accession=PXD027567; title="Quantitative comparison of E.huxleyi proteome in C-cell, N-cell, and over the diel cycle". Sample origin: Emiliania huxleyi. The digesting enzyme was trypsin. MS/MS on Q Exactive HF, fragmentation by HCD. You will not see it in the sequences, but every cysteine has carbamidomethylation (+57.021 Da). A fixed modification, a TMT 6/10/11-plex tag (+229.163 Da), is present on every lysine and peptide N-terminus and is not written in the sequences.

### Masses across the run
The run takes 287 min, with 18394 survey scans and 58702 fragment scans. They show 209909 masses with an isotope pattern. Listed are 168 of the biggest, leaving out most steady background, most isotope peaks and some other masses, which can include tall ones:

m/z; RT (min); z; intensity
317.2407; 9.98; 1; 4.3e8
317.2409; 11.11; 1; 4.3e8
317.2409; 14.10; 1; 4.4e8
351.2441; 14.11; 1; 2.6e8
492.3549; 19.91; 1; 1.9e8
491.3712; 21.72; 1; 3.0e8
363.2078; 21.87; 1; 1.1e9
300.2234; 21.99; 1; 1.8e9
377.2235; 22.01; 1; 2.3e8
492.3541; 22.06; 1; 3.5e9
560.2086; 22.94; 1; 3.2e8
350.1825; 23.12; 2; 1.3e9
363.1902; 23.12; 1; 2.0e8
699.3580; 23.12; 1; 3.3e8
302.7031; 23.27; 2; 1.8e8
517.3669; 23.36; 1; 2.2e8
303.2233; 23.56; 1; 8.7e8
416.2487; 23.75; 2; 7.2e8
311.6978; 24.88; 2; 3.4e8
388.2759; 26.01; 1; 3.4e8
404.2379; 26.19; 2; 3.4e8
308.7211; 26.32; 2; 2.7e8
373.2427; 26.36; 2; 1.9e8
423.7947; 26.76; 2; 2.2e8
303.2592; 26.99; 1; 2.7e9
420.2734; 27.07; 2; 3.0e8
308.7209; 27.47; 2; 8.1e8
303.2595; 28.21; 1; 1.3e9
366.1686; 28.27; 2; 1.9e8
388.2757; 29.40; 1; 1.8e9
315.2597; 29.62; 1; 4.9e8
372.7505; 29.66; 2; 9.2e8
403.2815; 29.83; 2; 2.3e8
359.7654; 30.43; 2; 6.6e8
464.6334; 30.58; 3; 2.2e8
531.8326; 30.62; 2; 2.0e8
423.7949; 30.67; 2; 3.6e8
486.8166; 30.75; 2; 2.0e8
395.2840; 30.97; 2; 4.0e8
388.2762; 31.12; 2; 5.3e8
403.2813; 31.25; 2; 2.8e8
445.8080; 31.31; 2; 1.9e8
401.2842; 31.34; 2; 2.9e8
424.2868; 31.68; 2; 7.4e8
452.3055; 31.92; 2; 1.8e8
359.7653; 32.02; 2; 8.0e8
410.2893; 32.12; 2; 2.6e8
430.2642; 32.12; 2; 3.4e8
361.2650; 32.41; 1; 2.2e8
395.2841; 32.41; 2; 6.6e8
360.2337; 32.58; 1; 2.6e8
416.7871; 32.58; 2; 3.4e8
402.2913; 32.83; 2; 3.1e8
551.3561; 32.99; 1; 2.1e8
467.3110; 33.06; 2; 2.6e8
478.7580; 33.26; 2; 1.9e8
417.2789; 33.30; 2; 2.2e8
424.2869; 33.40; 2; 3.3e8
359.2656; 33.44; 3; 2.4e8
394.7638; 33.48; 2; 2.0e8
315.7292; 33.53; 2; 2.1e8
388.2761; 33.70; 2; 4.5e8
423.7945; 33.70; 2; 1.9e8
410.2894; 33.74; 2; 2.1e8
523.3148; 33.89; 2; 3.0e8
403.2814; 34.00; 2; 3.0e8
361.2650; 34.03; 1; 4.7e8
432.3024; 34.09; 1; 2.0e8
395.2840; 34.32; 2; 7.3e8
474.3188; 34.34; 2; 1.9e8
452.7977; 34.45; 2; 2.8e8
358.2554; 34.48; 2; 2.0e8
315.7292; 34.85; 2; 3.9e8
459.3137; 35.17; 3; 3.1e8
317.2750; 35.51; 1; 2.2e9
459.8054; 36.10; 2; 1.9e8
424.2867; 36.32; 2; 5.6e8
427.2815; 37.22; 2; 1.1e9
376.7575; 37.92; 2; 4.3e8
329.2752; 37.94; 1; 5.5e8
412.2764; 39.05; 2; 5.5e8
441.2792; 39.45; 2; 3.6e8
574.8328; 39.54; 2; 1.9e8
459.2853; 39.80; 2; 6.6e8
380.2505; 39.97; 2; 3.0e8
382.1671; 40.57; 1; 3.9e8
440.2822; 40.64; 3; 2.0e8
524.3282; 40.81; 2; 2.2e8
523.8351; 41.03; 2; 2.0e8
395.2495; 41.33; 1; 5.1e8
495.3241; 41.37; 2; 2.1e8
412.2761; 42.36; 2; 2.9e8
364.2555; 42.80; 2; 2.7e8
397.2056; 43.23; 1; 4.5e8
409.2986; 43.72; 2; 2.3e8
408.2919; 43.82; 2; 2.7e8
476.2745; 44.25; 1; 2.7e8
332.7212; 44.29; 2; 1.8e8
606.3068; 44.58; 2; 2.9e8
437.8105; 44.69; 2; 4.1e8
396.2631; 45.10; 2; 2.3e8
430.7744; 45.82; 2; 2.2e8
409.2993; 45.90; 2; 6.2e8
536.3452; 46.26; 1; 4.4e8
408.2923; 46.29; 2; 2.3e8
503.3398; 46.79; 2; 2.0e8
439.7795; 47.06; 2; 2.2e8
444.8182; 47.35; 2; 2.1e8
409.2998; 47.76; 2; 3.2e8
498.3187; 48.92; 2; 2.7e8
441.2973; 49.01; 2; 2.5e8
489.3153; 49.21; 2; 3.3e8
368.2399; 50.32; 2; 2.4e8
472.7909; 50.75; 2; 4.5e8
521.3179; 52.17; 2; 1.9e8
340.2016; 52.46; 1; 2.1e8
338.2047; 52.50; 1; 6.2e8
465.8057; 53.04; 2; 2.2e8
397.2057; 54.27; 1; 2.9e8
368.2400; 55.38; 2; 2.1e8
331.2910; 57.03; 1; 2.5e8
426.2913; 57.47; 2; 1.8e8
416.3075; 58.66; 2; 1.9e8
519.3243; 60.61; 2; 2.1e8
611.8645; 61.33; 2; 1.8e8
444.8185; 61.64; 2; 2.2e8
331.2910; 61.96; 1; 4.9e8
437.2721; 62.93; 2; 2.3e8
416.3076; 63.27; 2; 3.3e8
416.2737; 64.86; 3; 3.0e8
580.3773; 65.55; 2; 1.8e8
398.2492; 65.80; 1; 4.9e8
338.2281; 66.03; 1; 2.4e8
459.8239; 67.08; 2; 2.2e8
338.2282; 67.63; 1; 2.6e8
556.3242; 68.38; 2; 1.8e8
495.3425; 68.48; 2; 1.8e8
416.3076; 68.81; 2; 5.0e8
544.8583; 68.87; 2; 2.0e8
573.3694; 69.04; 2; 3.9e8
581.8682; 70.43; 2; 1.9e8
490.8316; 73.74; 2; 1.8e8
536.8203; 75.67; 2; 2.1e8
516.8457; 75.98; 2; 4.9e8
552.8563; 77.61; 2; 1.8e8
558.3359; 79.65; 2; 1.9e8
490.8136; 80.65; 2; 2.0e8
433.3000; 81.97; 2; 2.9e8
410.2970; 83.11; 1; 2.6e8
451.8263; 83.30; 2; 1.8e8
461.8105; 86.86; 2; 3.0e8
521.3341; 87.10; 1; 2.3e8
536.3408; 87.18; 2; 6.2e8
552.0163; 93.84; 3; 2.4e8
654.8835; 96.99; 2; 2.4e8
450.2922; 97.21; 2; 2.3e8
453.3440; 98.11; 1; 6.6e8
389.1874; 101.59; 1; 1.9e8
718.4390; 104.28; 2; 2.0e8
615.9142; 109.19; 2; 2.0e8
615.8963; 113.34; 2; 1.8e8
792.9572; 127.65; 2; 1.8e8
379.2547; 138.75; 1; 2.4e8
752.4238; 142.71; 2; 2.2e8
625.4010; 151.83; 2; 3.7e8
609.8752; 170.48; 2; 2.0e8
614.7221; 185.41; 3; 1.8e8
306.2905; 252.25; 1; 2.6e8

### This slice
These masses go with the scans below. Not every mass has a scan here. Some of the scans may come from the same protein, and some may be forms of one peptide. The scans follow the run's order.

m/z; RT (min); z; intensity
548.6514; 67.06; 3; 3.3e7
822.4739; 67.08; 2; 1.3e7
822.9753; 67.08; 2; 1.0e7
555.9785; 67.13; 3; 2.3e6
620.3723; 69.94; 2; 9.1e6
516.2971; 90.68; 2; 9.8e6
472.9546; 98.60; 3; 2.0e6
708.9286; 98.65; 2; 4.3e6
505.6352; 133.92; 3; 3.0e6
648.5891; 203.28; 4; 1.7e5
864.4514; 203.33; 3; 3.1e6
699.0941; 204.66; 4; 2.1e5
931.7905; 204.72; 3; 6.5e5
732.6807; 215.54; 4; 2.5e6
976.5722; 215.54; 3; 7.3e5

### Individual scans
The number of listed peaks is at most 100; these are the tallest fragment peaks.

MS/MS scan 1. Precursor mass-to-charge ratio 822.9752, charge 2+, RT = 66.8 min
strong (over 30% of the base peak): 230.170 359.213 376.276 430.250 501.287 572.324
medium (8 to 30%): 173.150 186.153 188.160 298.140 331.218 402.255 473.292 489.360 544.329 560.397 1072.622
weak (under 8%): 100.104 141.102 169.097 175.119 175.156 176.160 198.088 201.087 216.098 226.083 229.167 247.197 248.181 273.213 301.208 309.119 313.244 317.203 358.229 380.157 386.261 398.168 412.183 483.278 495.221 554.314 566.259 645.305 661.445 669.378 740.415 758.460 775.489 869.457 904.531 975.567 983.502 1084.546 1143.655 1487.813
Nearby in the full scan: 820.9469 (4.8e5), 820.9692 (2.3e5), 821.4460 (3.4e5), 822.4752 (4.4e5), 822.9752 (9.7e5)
Fragment annotation:
- y1 +K, 376.276
- y2 +L, 489.360
- y3 +A, 560.397
- y4 +T, 661.445
- y5 +N, 775.489
- y6 +E, 904.531
- y7 +A, 975.567
- y8 +P, 1072.622
- y9 +A, 1143.655
- b1 +E, 359.213
- b2 +A, 430.250
- b3 +A, 501.287
- b4 +A, 572.324
- b5 +P, 669.378
- b6 +A, 740.415
- b7 +E, 869.457
- b8 +N, 983.502
- b9 +T, 1084.546
- y5-NH3, 758.460
- b3-H2O, 483.278
- b4-H2O, 554.314
- a1, 331.218
- a2, 402.255
- a3, 473.292
- a4, 544.329
- internal AP-CO, 141.102
- internal AP, 169.097
- internal NT-H2O, 198.088
- internal AE, 201.087
- internal NT, 216.098
- internal PAE, 298.140
- internal PAEN, 412.183
- intact tag, 230.170
Putative IDs:
#1 EAAAPAENTALK picked at isotope +1 (confidence 0.99)

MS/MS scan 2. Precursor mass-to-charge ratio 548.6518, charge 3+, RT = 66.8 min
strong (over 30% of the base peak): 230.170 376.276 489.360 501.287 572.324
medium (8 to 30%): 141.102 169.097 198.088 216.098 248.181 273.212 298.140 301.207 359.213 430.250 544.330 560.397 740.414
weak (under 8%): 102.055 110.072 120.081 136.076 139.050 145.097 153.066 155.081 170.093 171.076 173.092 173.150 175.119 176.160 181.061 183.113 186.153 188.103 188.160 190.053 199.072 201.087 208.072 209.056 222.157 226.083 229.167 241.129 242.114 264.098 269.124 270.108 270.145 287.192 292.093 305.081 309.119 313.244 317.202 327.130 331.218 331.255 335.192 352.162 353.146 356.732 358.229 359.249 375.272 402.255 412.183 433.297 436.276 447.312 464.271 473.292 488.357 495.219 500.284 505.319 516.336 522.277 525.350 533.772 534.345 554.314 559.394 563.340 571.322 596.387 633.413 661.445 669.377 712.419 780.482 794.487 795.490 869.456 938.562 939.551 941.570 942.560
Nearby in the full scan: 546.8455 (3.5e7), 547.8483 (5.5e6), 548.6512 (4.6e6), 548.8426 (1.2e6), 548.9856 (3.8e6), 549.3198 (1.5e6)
Fragment annotation:
- y1 +K, 376.276
- y2 +L, 489.360
- y3 +A, 560.397
- y4 +T, 661.445
- b1 +E, 359.213
- b2 +A, 430.250
- b3 +A, 501.287
- b4 +A, 572.324
- b5 +P, 669.377
- b6 +A, 740.414
- b7 +E, 869.456
- y1-NH3, 359.249
- b4-H2O, 554.314
- a1, 331.218
- a2, 402.255
- a3, 473.292
- a4, 544.330
- a6, 712.419
- internal AP-CO, 141.102
- internal TA-CO, 145.097
- internal TA-H2O, 155.081
- internal AP, 169.097
- internal TA, 173.092
- internal NT-CO, 188.103
- internal NT-H2O, 198.088
- internal AE, 201.087
- internal NT, 216.098
- internal PAE, 298.140
- internal PAEN, 412.183
- imm E, 102.055
- intact tag, 230.170
Putative IDs:
#1 EAAAPAENTALK (confidence 0.99)

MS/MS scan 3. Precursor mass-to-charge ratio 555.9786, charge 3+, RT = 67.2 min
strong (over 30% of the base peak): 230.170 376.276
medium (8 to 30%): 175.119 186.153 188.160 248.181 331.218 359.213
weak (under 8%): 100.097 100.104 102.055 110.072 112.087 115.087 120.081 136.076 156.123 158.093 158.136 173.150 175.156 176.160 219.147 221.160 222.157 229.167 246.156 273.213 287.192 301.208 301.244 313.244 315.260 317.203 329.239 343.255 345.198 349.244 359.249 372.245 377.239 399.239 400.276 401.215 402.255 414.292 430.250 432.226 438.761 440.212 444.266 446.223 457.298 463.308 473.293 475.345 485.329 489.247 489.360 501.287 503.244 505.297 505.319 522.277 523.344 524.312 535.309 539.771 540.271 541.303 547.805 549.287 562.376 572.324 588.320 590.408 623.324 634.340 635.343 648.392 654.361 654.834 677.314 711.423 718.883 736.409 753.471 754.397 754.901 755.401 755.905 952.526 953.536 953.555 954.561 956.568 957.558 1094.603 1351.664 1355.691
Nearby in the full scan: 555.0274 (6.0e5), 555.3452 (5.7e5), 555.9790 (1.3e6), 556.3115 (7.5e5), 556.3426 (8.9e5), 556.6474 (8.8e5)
Compared with scan 2, the neutral mass is about 21.98 Da heavier. Shared peaks include scan 2's b1, b2, b3, b4, y1 and y2.
Fragment annotation:
- y1 +K, 376.276
- y2 +L, 489.360
- y8, 1094.603
- y8++, 547.805
- y11++ +AAA, 654.361
- b1 +E, 359.213
- b2 +A, 430.250
- b3 +A, 501.287
- b4 +A, 572.324
- y1-NH3, 359.249
- a1, 331.218
- a2, 402.255
- a3, 473.293
- imm E, 102.055
- intact tag, 230.170
Putative IDs:
#1 EAAAPAENTALK + a sodium ion in place of a proton (+21.982 Da) (site open) (confidence 0.90)

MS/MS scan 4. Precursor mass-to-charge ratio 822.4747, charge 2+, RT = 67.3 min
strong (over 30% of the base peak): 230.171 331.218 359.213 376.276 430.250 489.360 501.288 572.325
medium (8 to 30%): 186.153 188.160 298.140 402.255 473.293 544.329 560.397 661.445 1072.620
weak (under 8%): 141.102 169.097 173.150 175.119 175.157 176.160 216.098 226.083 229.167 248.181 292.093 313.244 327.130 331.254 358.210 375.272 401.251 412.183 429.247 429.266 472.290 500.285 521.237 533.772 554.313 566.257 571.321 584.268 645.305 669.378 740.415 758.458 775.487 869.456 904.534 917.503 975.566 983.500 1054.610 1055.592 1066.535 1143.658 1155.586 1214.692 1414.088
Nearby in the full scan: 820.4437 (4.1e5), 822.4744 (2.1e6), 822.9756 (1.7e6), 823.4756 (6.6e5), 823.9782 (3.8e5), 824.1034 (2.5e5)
Same neutral mass as scan 2, in a different charge state and at about the same time. Shared peaks include that scan's b4, b5, b6, b7, y1, y2, y3 and y4.
Fragment annotation:
- y1 +K, 376.276
- y2 +L, 489.360
- y3 +A, 560.397
- y4 +T, 661.445
- y5 +N, 775.487
- y6 +E, 904.534
- y7 +A, 975.566
- y8 +P, 1072.620
- y9 +A, 1143.658
- y10 +A, 1214.692
- b1 +E, 359.213
- b2 +A, 430.250
- b3 +A, 501.288
- b4 +A, 572.325
- b5 +P, 669.378
- b6 +A, 740.415
- b7 +E, 869.456
- b8 +N, 983.500
- b10 +TA, 1155.586
- y5-NH3, 758.458
- y8-H2O, 1054.610
- y8-NH3, 1055.592
- b4-H2O, 554.313
- b9-H2O, 1066.535
- a1, 331.218
- a2, 402.255
- a3, 473.293
- a4, 544.329
- internal AP-CO, 141.102
- internal AP, 169.097
- internal NT, 216.098
- internal PAE, 298.140
- internal PAEN, 412.183
- internal PAENTA, 584.268
- intact tag, 230.171
Putative IDs:
#1 EAAAPAENTALK (confidence 0.99)

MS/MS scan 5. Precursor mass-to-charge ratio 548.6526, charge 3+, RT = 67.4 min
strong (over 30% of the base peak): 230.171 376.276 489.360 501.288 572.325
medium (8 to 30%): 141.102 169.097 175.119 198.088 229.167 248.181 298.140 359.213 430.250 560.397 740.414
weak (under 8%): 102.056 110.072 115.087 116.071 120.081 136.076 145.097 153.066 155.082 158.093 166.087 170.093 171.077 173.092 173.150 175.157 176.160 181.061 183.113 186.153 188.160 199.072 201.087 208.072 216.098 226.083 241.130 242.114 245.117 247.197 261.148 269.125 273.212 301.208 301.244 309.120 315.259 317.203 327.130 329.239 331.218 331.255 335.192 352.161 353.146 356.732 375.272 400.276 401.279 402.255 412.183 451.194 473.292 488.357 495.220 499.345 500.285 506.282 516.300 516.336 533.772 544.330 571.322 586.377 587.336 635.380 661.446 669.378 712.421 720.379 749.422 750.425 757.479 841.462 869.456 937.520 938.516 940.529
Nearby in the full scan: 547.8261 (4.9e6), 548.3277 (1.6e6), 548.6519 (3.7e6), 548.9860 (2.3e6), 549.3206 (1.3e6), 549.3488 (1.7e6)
Same neutral mass as scan 4, in a different charge state and at about the same time. Recurring here: that scan's b4, b5, b6, b7, y1, y2, y3 and y4.
Fragment annotation:
- y1 +K, 376.276
- y2 +L, 489.360
- y3 +A, 560.397
- y4 +T, 661.446
- b1 +E, 359.213
- b2 +A, 430.250
- b3 +A, 501.288
- b4 +A, 572.325
- b5 +P, 669.378
- b6 +A, 740.414
- b7 +E, 869.456
- y5-H2O, 757.479
- a1, 331.218
- a2, 402.255
- a3, 473.292
- a4, 544.330
- a6, 712.421
- a7, 841.462
- internal AP-CO, 141.102
- internal TA-CO, 145.097
- internal TA-H2O, 155.082
- internal AP, 169.097
- internal TA, 173.092
- internal NT-H2O, 198.088
- internal AE, 201.087
- internal NT, 216.098
- internal PAE, 298.140
- internal PAEN, 412.183
- imm E, 102.056
- intact tag, 230.171
Putative IDs:
#1 EAAAPAENTALK (confidence 0.99)

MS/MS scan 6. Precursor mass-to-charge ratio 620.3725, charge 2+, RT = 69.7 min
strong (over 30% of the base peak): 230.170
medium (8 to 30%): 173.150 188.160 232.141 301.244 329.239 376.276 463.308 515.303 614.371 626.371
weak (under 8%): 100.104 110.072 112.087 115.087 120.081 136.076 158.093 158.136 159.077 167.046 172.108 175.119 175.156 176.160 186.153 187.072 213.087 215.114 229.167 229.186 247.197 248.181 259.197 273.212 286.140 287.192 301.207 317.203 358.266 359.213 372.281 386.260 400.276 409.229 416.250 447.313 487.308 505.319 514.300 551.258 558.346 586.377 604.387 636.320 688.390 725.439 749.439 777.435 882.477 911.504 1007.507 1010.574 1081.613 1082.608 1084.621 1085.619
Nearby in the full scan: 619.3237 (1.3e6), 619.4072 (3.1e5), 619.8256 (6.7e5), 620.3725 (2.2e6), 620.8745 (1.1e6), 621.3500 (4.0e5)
Fragment annotation:
- y1 +K, 376.276
- y2 +S, 463.308
- y3 +Y, 626.371
- y4 +V, 725.439
- y6 +GE, 911.504
- b1 +V, 329.239
- b2 +G, 386.260
- b3 +E, 515.303
- b4 +V, 614.371
- b5 +Y, 777.435
- a1, 301.244
- a2, 358.266
- a3, 487.308
- a4, 586.377
- a5, 749.439
- internal GEV, 286.140
- imm Y, 136.076
- intact tag, 230.170
Putative IDs:
#1 VGEVYSK (confidence 0.99)

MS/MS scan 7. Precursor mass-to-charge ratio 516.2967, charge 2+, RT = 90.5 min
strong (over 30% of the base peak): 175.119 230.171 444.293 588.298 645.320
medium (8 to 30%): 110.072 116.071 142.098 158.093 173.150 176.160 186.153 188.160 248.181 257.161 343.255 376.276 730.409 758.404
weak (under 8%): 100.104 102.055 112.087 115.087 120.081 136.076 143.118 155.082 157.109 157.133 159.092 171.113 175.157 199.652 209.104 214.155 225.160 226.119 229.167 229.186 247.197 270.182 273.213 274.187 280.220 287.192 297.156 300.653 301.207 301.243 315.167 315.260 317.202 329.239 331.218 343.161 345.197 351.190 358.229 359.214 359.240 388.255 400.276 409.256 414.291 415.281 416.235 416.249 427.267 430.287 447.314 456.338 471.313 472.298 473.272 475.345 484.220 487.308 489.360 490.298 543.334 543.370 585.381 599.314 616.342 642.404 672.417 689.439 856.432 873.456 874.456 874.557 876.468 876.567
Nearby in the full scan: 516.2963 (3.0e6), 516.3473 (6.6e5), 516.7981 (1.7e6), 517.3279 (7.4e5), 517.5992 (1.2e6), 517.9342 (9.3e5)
Fragment annotation:
- y1 +R, 175.119
- y2 +V, 274.187
- y4 +GI, 444.293
- y6 +GD, 616.342
- b1 +W, 416.249
- b2 +G, 473.272
- b3 +D, 588.298
- b4 +G, 645.320
- b5 +I, 758.404
- y1-H2O, 157.109
- y1-NH3, 158.093
- y2-NH3, 257.161
- y4-NH3, 427.267
- y6-NH3, 599.314
- a1, 388.255
- a5, 730.409
- internal GI-CO, 143.118
- internal GI, 171.113
- internal GIV, 270.182
- internal GDGI, 343.161
- imm R-NH3, 112.087
- imm W, 159.092
- intact tag, 230.171
Putative IDs:
#1 WGDGIVR (confidence 0.98)

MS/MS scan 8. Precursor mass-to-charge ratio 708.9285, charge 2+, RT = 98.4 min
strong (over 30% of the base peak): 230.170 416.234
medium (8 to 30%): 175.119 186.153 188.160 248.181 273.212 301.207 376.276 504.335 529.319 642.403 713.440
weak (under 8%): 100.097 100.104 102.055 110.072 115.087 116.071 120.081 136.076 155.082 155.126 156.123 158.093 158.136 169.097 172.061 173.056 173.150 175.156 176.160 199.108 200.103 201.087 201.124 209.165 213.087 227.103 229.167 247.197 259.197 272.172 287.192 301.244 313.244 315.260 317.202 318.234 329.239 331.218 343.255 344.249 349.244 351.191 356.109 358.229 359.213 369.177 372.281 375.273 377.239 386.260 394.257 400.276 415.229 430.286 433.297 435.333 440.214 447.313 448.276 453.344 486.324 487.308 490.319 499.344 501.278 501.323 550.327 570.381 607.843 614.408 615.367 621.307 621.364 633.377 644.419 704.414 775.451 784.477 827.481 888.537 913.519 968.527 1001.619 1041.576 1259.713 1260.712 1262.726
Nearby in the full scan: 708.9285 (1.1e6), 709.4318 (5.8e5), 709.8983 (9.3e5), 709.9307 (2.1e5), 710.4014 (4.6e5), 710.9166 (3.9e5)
Fragment annotation:
- y1 +K, 376.276
- y2 +Q, 504.335
- y3 +E, 633.377
- y4 +A, 704.414
- y5 +A, 775.451
- y6 +I, 888.537
- y7 +I, 1001.619
- b1 +A, 301.207
- b2 +D, 416.234
- b3 +I, 529.319
- b4 +I, 642.403
- b5 +A, 713.440
- b6 +A, 784.477
- b7 +E, 913.519
- b8 +Q, 1041.576
- y2-H2O, 486.324
- y2-NH3, 487.308
- y3-H2O, 615.367
- a1, 273.212
- a4, 614.408
- internal AE, 201.087
- imm E, 102.055
- intact tag, 230.170
Putative IDs:
#1 ADIIAAEQK (confidence 0.99)

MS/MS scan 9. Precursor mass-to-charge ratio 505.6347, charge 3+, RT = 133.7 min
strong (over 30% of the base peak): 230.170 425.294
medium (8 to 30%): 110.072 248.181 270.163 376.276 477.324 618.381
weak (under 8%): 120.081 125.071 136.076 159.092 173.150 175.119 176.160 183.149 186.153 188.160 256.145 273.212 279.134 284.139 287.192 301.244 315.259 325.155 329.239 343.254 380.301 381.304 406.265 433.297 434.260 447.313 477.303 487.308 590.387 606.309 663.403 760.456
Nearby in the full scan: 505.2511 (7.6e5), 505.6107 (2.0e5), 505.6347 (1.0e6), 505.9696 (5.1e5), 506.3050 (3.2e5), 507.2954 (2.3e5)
Fragment annotation:
- y1 +K, 376.276
- y2 +T, 477.324
- y3 +W, 663.403
- y4 +P, 760.456
- b1 +G, 287.192
- b2 +F, 434.260
- b4 +AL, 618.381
- a2, 406.265
- a3, 477.303
- a4, 590.387
- imm H, 110.072
- imm F, 120.081
- imm W, 159.092
- intact tag, 230.170
Putative IDs:
#1 GFALHPWTK (confidence 0.95)

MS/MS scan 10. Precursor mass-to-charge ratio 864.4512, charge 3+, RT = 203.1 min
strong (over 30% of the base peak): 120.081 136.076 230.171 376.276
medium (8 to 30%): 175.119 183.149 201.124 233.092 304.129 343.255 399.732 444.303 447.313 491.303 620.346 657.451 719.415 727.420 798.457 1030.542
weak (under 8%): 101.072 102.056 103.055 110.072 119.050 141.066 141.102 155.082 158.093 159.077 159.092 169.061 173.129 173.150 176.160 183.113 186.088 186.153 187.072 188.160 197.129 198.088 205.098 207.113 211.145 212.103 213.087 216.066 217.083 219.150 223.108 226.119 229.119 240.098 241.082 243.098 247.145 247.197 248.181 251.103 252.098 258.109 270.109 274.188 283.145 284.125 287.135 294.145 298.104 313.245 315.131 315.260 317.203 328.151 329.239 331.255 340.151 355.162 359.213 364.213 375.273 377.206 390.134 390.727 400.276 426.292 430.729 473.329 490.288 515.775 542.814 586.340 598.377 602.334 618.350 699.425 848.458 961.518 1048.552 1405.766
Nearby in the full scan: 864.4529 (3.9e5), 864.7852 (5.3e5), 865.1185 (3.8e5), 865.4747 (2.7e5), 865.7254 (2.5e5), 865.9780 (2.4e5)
Fragment annotation:
- y1 +K, 376.276
- y2 +D, 491.303
- y3 +E, 620.346
- y4 +V, 719.415
- y5 +E, 848.458
- b1 +L, 343.255
- b2 +T, 444.303
- b4 +PG, 598.377
- b5 +E, 727.420
- b6 +A, 798.457
- b7 +Y, 961.518
- b8 +S, 1048.552
- y3-H2O, 602.334
- b2-H2O, 426.292
- b8-H2O, 1030.542
- a1, 315.260
- a5, 699.425
- internal TG-H2O, 141.066
- internal PG, 155.082
- internal GQ-CO, 158.093
- internal TG, 159.077
- internal GE-H2O, 169.061
- internal VT-CO, 173.129
- internal VT-H2O, 183.113
- internal GQ, 186.088
- internal GE, 187.072
- internal VT, 201.124
- internal FV-CO, 219.150
- internal YS-CO, 223.108
- internal EV, 229.119
- internal YS-H2O, 233.092
- internal QE-H2O, 240.098
- internal FV, 247.145
- internal YS, 251.103
- internal QE, 258.109
- internal PGE, 284.125
- internal TGQ, 287.135
- internal GQE, 315.131
- internal PGEA, 355.162
- imm Q, 101.072
- imm E, 102.056
- imm F, 120.081
- imm Y, 136.076
- intact tag, 230.171
Putative IDs:
#1 LTPGEAYSYFVTGQEVEDK (confidence 0.99)

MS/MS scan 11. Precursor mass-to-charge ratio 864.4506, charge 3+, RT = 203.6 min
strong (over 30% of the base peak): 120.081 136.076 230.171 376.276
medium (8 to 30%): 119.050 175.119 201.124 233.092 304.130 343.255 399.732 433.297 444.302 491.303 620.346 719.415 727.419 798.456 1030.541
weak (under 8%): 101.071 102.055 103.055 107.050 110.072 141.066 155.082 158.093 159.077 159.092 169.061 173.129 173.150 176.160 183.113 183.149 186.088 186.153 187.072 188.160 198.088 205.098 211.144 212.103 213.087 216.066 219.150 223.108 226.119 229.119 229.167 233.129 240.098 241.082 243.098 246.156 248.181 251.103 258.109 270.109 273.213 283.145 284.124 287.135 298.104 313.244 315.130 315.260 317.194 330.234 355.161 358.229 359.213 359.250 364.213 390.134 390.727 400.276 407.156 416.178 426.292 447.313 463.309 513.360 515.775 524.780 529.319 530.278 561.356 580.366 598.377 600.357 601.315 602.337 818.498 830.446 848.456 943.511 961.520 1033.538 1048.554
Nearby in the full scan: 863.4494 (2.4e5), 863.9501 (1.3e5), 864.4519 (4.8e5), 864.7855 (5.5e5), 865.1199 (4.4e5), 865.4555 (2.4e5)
The same precursor as scan 10. The peaks in common include scan 10's b6, b7, b8, y1, y2, y3, y4 and y5.
Fragment annotation:
- y1 +K, 376.276
- y2 +D, 491.303
- y2++, 246.156
- y3 +E, 620.346
- y4 +V, 719.415
- y5 +E, 848.456
- y7 +GQ, 1033.538
- b1 +L, 343.255
- b2 +T, 444.302
- b4 +PG, 598.377
- b5 +E, 727.419
- b6 +A, 798.456
- b7 +Y, 961.520
- b8 +S, 1048.554
- y1-NH3, 359.250
- y3-H2O, 602.337
- y5-H2O, 830.446
- b2-H2O, 426.292
- b4-H2O, 580.366
- b7-H2O, 943.511
- b8-H2O, 1030.541
- a1, 315.260
- a3, 513.360
- internal TG-H2O, 141.066
- internal PG, 155.082
- internal GQ-CO, 158.093
- internal TG, 159.077
- internal GE-H2O, 169.061
- internal VT-CO, 173.129
- internal VT-H2O, 183.113
- internal GQ, 186.088
- internal GE, 187.072
- internal VT, 201.124
- internal YS-CO, 223.108
- internal EV, 229.119
- internal YS-H2O, 233.092
- internal QE-H2O, 240.098
- internal YS, 251.103
- internal QE, 258.109
- internal PGE, 284.124
- internal TGQ, 287.135
- internal GQE, 315.130
- internal PGEA, 355.161
- internal TGQE, 416.178
- imm Q, 101.071
- imm E, 102.055
- imm F, 120.081
- imm Y, 136.076
- intact tag, 230.171
Putative IDs:
#1 LTPGEAYSYFVTGQEVEDK (confidence 0.99)

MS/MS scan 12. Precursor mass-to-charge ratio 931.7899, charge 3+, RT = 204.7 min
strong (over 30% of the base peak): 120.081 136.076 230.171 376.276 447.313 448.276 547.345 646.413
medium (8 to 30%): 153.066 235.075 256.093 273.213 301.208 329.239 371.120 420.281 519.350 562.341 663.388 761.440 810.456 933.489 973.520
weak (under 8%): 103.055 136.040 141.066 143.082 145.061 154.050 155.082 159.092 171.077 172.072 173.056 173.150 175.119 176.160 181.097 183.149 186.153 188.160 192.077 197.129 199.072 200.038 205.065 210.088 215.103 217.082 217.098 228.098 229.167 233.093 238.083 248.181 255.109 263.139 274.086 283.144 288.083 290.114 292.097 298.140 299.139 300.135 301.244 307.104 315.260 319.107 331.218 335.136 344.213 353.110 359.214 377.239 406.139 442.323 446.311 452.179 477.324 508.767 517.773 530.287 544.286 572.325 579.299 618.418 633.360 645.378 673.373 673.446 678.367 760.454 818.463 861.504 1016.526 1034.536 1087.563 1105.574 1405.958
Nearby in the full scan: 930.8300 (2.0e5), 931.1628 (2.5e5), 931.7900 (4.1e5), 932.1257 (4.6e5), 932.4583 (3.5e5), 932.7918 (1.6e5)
Fragment annotation:
- y1 +K, 376.276
- y2 +A, 447.313
- y3 +D, 562.341
- y4 +T, 663.388
- y5 +F, 810.456
- y6 +Y, 973.520
- b1 +A, 301.208
- b2 +F, 448.276
- b3 +V, 547.345
- b4 +V, 646.413
- b5 +D, 761.440
- b6 +G, 818.463
- b7 +D, 933.489
- b8 +T, 1034.536
- b9 +A, 1105.574
- y4-H2O, 645.378
- b8-H2O, 1016.526
- b9-H2O, 1087.563
- a1, 273.213
- a2, 420.281
- a3, 519.350
- a4, 618.418
- internal DG-CO, 145.061
- internal GN, 172.072
- internal DG, 173.056
- internal DT-H2O, 199.072
- internal M(ox)G, 205.065
- internal VD, 215.103
- internal DT, 217.082
- internal SM(ox), 235.075
- internal SM(ox)G-H2O, 274.086
- internal DGD, 288.083
- internal SM(ox)G, 292.097
- internal M(ox)GN, 319.107
- internal GNY, 335.136
- internal SM(ox)GN, 406.139
- imm F, 120.081
- imm Y, 136.076
- intact tag, 230.171
Putative IDs:
#1 AFVVDGDTAFSM(ox)GNYYFTDAK (confidence 0.99)

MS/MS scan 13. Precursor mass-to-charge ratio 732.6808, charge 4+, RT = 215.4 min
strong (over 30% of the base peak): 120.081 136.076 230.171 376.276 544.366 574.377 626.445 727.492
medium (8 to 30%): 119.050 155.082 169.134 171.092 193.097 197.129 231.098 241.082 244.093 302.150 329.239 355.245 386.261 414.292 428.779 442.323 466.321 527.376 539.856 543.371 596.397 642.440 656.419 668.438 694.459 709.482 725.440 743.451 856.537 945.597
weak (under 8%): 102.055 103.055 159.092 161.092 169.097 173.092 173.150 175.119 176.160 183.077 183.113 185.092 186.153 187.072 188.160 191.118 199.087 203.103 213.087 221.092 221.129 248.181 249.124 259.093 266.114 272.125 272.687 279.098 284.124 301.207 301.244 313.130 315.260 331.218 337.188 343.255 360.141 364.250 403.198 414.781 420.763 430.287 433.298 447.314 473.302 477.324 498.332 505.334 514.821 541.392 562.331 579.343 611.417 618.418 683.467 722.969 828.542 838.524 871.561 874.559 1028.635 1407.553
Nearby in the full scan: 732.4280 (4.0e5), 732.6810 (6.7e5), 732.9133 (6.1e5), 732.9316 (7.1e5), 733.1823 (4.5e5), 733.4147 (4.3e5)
Fragment annotation:
- y1 +K, 376.276
- y2 +T, 477.324
- y3 +P, 574.377
- y4++ +K, 466.321
- y5++ +F, 539.856
- y6++ +L, 596.397
- y8++ +PV, 694.459
- y9++ +G, 722.969
- b1 +V, 329.239
- b2 +L, 442.323
- b3 +V, 541.392
- b4 +D, 656.419
- b5 +S, 743.451
- b6 +L, 856.537
- b5-H2O, 725.440
- b6-H2O, 838.524
- a1, 301.244
- a6, 828.542
- internal LFK, 618.418
- imm F, 120.081
- imm Y, 136.076
- intact tag, 230.171
Putative IDs:
#1 VLVDSLYGYDQGPVLFKPTK picked at isotope +1 (confidence 0.99)

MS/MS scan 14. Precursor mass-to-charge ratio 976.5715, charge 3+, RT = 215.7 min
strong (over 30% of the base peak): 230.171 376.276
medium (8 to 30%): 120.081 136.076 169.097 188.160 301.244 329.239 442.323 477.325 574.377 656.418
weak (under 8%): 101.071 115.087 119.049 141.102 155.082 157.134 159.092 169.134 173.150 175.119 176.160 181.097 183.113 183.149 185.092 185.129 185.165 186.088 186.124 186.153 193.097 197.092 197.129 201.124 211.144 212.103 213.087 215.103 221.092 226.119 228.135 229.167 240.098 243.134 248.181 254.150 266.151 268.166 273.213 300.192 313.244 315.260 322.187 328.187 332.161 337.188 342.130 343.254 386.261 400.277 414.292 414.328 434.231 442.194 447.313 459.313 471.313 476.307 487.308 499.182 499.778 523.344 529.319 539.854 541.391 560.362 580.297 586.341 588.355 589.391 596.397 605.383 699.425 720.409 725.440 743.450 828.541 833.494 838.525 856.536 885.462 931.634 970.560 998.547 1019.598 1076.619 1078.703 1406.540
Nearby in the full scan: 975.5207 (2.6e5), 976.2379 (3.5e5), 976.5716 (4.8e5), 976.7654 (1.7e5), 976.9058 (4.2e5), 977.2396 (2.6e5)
Fragment annotation:
- y1 +K, 376.276
- y2 +T, 477.325
- y3 +P, 574.377
- y4 +K, 931.634
- y5 +F, 1078.703
- y5++, 539.854
- y6++ +L, 596.397
- b1 +V, 329.239
- b2 +L, 442.323
- b3 +V, 541.391
- b4 +D, 656.418
- b5 +S, 743.450
- b6 +L, 856.536
- b7 +Y, 1019.598
- b8 +G, 1076.619
- y2-H2O, 459.313
- b5-H2O, 725.440
- b6-H2O, 838.525
- a1, 301.244
- a2, 414.328
- a6, 828.541
- precursor-NH3+++, 970.560
- internal GP, 155.082
- internal PV-CO, 169.134
- internal SL-H2O, 183.113
- internal QG, 186.088
- internal YG-CO, 193.097
- internal PV, 197.129
- internal SL, 201.124
- internal VD, 215.103
- internal YG, 221.092
- internal GPV, 254.150
- internal LVD, 328.187
- internal YGYD, 499.182
- imm Q, 101.071
- imm F, 120.081
- imm Y, 136.076
- intact tag, 230.171
Putative IDs:
#1 VLVDSLYGYDQGPVLFKPTK picked at isotope +1 (confidence 0.99)

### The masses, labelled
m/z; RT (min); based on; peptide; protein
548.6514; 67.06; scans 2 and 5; EAAAPAENTALK; 40S ribosomal protein S14 (A0A7S3W6X6)
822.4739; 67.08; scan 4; EAAAPAENTALK; 40S ribosomal protein S14 (A0A7S3W6X6)
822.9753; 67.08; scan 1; EAAAPAENTALK picked at isotope +1; 40S ribosomal protein S14 (A0A7S3W6X6)
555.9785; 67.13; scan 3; EAAAPAENTALK and a sodium ion in place of a proton (+21.982 Da), position not fixed by the fragments; 40S ribosomal protein S14 (A0A7S3W6X6)
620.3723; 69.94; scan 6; VGEVYSK; Uncharacterized protein (A0A6V2RK67)
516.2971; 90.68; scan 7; WGDGIVR; Uncharacterized protein (A0A6V2RK67)
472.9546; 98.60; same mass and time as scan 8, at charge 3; ADIIAAEQK; Uncharacterized protein (A0A6V2RK67)
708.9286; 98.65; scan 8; ADIIAAEQK; Uncharacterized protein (A0A6V2RK67)
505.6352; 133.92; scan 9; GFALHPWTK; Uncharacterized protein (A0A6V2RK67)
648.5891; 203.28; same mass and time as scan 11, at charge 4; LTPGEAYSYFVTGQEVEDK; Uncharacterized protein (A0A6V2RK67)
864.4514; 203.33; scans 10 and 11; LTPGEAYSYFVTGQEVEDK; Uncharacterized protein (A0A6V2RK67)
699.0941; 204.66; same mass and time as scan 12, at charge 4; AFVVDGDTAFSM(ox)GNYYFTDAK; Uncharacterized protein (A0A6V2RK67)
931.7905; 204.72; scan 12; AFVVDGDTAFSM(ox)GNYYFTDAK; Uncharacterized protein (A0A6V2RK67)
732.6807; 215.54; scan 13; VLVDSLYGYDQGPVLFKPTK picked at isotope +1; Uncharacterized protein (A0A6V2RK67)
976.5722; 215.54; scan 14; VLVDSLYGYDQGPVLFKPTK picked at isotope +1; Uncharacterized protein (A0A6V2RK67)

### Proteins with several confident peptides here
- Scans 6, 7, 8, 9, 10, 11, 12, 13 and 14: 7 peptides of Uncharacterized protein (EHUX00137_LOCUS19320, A0A6V2RK67). These scans cover residues 71-93, 103-122, 130-157 and 164-184 of its 293 residues.